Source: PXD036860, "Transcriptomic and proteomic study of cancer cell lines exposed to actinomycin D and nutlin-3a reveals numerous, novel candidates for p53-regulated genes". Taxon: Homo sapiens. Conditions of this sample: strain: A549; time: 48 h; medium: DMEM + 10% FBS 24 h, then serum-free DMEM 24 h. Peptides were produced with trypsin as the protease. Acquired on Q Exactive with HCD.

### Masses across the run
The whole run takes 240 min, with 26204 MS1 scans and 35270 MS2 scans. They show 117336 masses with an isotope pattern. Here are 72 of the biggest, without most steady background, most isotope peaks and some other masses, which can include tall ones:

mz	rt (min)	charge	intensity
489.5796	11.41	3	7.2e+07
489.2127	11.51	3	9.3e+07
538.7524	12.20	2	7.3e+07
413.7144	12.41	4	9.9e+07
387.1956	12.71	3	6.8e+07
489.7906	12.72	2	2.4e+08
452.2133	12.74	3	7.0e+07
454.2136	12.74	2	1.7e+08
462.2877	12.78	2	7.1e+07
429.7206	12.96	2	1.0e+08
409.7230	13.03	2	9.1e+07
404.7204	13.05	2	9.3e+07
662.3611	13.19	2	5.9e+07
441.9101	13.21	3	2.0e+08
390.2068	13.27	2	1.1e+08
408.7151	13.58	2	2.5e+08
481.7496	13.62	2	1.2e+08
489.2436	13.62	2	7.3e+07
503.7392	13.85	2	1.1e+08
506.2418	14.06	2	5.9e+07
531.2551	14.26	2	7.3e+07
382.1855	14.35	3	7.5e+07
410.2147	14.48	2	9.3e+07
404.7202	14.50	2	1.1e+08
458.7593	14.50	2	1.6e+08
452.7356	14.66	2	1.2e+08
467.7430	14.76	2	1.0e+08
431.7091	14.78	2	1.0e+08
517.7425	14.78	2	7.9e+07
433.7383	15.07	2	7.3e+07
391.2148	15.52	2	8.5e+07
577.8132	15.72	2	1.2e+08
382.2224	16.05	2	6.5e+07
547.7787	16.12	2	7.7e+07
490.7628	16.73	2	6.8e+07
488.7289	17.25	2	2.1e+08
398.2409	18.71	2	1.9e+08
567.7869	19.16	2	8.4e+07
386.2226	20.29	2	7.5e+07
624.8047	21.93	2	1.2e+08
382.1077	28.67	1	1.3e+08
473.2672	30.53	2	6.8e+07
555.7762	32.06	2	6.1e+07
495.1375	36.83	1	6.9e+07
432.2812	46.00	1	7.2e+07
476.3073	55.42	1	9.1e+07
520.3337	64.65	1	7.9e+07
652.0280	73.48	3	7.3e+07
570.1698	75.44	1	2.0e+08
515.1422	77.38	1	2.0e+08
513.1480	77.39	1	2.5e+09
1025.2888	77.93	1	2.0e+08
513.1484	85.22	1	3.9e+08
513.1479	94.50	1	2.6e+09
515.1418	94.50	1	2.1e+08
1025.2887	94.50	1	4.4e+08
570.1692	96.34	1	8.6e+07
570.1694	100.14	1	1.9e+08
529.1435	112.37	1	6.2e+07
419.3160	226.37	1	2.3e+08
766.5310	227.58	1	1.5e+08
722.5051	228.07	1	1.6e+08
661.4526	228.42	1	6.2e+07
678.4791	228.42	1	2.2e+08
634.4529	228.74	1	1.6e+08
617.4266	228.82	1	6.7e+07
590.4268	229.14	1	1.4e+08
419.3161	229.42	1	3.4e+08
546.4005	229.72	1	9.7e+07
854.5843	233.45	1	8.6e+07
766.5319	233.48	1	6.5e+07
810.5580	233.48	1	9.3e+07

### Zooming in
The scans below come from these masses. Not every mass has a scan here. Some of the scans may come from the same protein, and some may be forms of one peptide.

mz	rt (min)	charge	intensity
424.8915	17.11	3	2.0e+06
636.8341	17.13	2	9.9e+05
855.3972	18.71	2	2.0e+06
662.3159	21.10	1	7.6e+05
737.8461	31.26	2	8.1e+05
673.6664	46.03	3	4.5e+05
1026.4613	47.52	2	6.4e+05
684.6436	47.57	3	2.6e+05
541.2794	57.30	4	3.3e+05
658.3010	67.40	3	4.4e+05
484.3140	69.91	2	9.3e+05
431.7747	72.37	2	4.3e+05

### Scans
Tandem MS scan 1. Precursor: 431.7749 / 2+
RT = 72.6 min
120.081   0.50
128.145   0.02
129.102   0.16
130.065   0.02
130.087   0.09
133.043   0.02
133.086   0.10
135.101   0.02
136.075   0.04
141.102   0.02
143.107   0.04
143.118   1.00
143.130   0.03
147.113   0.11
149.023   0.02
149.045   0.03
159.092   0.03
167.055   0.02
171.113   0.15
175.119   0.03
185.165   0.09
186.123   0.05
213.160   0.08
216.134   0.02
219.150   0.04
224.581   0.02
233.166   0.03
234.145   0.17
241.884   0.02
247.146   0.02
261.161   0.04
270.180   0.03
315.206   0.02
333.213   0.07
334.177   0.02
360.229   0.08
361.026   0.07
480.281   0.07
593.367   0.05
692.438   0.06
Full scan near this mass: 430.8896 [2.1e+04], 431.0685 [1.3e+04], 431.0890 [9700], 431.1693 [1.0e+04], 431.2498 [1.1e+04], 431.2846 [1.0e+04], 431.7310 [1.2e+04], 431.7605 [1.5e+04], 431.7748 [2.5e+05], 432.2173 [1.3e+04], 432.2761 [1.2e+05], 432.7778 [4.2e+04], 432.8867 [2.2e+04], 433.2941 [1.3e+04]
Fragment annotation: 120.081: immonium F; 129.102: y1-H2O; 130.087: y1-NH3; 143.118: a2; 147.113: y1; 171.113: b2; 185.165: int IV-CO; 213.160: int IV; 216.134: y2-H2O; 219.150: int FV-CO; 233.166: int LF-CO; 234.145: y2; 247.146: int FV; 261.161: int LF; 270.180: b3; 315.206: y3-H2O; 333.213: y3; 334.177: int FVS; 360.229: int VLF; 480.281: y4; 593.367: y5; 692.438: y6
Sequence: GIVLFVSK [0.99]
From: Oncostatin-M-specific receptor subunit beta (OSMR, Q99650)

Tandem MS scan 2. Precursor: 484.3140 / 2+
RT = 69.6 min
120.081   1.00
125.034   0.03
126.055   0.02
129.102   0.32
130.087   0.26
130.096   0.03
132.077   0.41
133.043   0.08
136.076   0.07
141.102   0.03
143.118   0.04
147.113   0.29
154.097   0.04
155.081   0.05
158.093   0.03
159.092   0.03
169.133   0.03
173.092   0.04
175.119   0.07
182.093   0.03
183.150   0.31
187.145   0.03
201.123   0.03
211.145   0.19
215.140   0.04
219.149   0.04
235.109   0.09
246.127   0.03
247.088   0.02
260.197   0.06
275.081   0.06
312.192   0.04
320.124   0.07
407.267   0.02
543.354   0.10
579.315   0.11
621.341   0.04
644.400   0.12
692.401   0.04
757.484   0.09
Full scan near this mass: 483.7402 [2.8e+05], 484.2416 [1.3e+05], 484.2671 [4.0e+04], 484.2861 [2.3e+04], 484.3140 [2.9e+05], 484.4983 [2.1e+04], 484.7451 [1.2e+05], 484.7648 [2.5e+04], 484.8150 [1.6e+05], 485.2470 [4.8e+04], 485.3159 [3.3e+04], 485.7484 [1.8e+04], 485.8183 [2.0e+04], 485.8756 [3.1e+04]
Fragment annotation: 129.102: y1-H2O; 130.087: y1-NH3; 147.113: y1; 183.150: a2; 211.145: b2; 215.140: y4-NH3++; 260.197: y2; 312.192: int PLT; 407.267: b4-H2O; 543.354: y5; 644.400: y6; 757.484: y7
Sequence: LPLTPVSLK [0.99]
From: Oncostatin-M-specific receptor subunit beta (OSMR, Q99650)

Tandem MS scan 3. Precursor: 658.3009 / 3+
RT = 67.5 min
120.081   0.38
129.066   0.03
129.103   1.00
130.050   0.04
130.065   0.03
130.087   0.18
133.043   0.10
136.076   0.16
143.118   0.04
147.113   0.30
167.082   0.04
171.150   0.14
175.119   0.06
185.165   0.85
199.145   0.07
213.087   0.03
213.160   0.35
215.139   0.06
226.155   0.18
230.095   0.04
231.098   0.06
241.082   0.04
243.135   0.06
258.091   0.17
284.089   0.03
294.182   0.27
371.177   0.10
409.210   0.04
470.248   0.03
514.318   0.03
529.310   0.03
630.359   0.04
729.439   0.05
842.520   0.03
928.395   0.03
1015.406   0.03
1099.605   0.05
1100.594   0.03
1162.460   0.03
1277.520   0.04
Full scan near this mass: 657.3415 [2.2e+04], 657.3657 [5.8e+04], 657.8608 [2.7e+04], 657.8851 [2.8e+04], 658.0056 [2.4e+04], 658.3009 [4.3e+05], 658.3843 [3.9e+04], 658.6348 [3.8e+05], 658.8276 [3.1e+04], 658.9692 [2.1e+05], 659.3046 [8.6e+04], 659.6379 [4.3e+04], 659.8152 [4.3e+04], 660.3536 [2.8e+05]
Fragment annotation: 120.081: immonium F; 129.103: y1-H2O; 130.087: y1-NH3; 133.043: immonium C(cam); 147.113: y1; 185.165: a2; 213.087: int ET-H2O; 213.160: b2; 215.139: int LE-CO; 226.155: int PK; 231.098: int ET; 243.135: int LE; 294.182: y2; 409.210: y3; 1015.406: y8
Sequence: VLEEPKDFSC(+57.02)ETEDFK [0.90]
From: Oncostatin-M-specific receptor subunit beta (OSMR, Q99650)

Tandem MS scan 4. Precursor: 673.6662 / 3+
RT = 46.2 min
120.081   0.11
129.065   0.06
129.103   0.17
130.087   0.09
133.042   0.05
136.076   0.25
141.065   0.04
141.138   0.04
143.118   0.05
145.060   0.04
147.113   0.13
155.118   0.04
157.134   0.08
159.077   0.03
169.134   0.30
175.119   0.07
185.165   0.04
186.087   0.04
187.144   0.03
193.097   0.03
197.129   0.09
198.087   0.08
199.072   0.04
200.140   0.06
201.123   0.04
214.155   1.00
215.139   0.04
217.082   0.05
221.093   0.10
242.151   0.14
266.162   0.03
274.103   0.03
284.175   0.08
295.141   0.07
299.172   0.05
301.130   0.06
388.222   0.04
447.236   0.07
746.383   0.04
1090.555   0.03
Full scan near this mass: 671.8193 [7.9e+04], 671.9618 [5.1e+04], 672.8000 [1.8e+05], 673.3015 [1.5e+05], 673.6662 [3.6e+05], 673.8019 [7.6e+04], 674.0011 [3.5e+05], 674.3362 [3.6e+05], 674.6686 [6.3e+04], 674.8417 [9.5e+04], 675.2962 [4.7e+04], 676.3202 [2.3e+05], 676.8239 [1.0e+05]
Fragment annotation: 129.065: b1; 129.103: y1-H2O; 130.087: y1-NH3; 136.076: immonium Y; 141.065: int SA-H2O; 145.060: int GS; 147.113: y1; 159.077: int SA; 199.072: int SE-H2O; 201.123: int SL; 214.155: a2; 217.082: int SE; 242.151: b2; 266.162: y2-H2O; 274.103: int SEG; 284.175: y2; 299.172: b3; 301.130: int YH; 447.236: y3; 1090.555: y9
Sequence: (+57.02)-AIGSASEGAQSSLQEVYHK [0.35]
From: Proteasome subunit alpha type-5 (PSMA5, P28066), if the peptide is right

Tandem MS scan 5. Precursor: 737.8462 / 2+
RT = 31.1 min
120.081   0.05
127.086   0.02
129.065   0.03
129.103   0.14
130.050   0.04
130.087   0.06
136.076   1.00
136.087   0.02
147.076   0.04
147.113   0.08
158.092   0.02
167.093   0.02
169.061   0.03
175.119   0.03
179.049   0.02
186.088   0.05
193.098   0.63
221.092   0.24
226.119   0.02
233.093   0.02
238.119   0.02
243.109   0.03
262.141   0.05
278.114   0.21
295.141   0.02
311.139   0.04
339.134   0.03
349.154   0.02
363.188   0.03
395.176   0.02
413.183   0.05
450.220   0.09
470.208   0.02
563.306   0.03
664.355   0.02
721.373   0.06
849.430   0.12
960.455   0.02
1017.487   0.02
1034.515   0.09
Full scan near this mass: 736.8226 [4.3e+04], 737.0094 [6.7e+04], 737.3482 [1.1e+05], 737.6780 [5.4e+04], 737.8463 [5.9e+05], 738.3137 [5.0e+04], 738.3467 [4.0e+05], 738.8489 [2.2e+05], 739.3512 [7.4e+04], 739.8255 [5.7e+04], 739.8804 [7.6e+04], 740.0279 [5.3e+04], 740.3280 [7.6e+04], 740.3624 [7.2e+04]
Fragment annotation: 129.065: int GA; 129.103: y1-H2O; 130.087: y1-NH3; 136.076: immonium Y; 147.113: y1; 158.092: int GQ-CO; 186.088: int GQ; 193.098: a2; 221.092: b2; 243.109: int GQG; 262.141: y2; 278.114: b3; 349.154: int YGQ; 363.188: y3; 450.220: y4; 563.306: y5; 664.355: y6; 721.373: y7; 849.430: y9; 1017.487: y11-NH3; 1034.515: y11
Sequence: GYGYGQGAGTLSTDK [0.99]
From: Cysteine and glycine-rich protein 1 (CSRP1, P21291)

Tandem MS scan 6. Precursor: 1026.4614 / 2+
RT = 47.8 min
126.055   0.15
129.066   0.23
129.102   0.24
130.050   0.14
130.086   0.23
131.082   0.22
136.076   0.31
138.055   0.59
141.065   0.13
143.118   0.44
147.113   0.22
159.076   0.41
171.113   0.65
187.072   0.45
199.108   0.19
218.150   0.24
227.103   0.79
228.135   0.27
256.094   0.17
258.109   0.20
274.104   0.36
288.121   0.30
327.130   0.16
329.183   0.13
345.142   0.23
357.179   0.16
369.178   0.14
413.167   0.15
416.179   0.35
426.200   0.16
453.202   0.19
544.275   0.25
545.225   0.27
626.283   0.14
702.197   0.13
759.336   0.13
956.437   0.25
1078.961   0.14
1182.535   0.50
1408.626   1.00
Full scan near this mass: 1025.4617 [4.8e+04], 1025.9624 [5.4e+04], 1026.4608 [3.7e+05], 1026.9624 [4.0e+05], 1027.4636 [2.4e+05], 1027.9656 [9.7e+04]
Fragment annotation: 129.066: int AG; 129.102: y1-H2O; 130.086: y1-NH3; 131.082: int SA-CO; 136.076: immonium Y; 141.065: int SA-H2O; 143.118: a2; 147.113: y1; 159.076: int SA; 171.113: b2; 187.072: int GE; 199.108: int EP-CO; 218.150: y2; 227.103: int EP; 228.135: b3; 256.094: int GES-H2O; 258.109: int AGE; 274.104: int GES; 288.121: int ESA; 329.183: a4; 345.142: int AGES; 357.179: b4; 413.167: int PEAD; 426.200: b5-H2O; 453.202: int EPEP; 544.275: y4; 626.283: b7-H2O; 956.437: y8; 1182.535: y10; 1408.626: y12
Sequence: VAGESAEPEPEPEADYYAK [0.99]
From: Transforming growth factor beta-1 proprotein (TGFB1, P01137)

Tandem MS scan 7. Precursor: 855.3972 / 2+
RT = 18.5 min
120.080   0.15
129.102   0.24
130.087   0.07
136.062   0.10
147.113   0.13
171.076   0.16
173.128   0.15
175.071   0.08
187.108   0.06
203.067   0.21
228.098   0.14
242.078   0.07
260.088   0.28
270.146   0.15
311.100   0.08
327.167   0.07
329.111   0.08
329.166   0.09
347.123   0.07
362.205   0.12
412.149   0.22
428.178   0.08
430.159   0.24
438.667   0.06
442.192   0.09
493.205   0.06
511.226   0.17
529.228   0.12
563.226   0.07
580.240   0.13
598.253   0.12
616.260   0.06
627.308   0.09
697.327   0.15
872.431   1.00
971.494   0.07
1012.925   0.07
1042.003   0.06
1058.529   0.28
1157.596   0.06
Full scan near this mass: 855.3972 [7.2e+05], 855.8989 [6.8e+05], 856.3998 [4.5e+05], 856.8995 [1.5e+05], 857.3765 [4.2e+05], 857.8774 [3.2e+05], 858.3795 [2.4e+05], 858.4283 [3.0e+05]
Fragment annotation: none
Sequence: unassigned

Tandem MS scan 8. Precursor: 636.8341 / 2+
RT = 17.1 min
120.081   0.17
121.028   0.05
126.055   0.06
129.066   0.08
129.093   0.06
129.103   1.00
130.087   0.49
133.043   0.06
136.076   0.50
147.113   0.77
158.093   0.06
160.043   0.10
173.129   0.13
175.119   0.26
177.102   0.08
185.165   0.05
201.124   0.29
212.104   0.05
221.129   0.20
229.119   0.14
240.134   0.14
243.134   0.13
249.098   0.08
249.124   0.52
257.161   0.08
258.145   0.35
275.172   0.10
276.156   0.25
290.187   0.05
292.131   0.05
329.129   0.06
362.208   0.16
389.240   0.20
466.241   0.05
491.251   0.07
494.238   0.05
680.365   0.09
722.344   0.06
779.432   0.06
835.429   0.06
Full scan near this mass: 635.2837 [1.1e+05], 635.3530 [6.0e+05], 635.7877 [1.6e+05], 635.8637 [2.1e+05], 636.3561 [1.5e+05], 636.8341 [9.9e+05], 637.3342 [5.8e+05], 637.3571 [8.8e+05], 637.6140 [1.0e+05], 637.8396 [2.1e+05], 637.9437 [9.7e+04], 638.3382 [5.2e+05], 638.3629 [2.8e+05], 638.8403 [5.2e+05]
Fragment annotation: 129.103: y1-H2O; 130.087: y1-NH3; 136.076: immonium Y; 147.113: y1; 201.124: a2; 229.119: b2; 243.134: int EL; 257.161: y2-H2O; 258.145: y2-NH3; 275.172: y2; 292.131: int YQ; 466.241: a4; 494.238: b4; 680.365: y5; 722.344: b6; 779.432: y6; 835.429: b7
Sequence: VEQHVELYQK [0.99]
From: Transforming growth factor beta-1 proprotein (TGFB1, P01137)

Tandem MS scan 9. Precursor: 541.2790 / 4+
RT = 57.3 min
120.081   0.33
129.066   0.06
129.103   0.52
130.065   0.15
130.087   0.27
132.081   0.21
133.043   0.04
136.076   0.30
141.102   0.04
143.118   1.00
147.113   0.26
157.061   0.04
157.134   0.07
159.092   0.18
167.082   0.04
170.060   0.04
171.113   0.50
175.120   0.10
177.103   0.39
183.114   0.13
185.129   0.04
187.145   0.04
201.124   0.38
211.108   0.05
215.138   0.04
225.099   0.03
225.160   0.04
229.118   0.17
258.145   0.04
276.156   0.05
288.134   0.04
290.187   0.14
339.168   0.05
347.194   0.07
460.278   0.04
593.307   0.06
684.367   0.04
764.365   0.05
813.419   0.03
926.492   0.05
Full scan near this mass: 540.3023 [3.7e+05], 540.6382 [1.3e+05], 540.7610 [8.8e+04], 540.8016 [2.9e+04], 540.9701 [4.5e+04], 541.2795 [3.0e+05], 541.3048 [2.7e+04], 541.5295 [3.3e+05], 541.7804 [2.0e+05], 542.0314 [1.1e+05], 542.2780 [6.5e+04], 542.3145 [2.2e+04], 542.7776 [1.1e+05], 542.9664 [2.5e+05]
Fragment annotation: 129.103: y1-H2O; 130.087: y1-NH3; 143.118: a2; 147.113: y1; 157.134: int LA-CO; 159.092: immonium W; 171.113: b2; 185.129: int LA; 201.124: int VE-CO; 211.108: int VE-H2O; 225.099: int SH; 229.118: int VE; 258.145: y2-H2O; 276.156: y2; 347.194: y3; 460.278: y4; 684.367: y6; 813.419: y7; 926.492: y8
Sequence: VAVEWDKDHGVLESHLAEK [0.90]
From: Soluble calcium-activated nucleotidase 1 (CANT1, Q8WVQ1)

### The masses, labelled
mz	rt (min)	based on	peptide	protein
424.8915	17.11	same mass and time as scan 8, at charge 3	VEQHVELYQK	TGFB1
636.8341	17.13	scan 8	VEQHVELYQK	TGFB1
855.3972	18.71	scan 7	unknown	-
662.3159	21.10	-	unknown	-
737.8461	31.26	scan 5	GYGYGQGAGTLSTDK	CSRP1
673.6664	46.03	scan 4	(+57.02)-AIGSASEGAQSSLQEVYHK (only a guess)	PSMA5, if the peptide is right
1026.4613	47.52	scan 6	VAGESAEPEPEPEADYYAK	TGFB1
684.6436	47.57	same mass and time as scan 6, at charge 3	VAGESAEPEPEPEADYYAK	TGFB1
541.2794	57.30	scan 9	VAVEWDKDHGVLESHLAEK	CANT1
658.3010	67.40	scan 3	VLEEPKDFSC(+57.02)ETEDFK	OSMR
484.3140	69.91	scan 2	LPLTPVSLK	OSMR
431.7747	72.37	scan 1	GIVLFVSK	OSMR

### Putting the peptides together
- Scans 1, 2 and 3: 3 peptides of Oncostatin-M-specific receptor subunit beta (OSMR, Q99650). These scans cover residues 30-38 and 228-251 of its 979 residues.
- Scans 6 and 8: 2 peptides of Transforming growth factor beta-1 proprotein (TGFB1, P01137). These scans cover residues 88-106 and 164-173 of its 390 residues.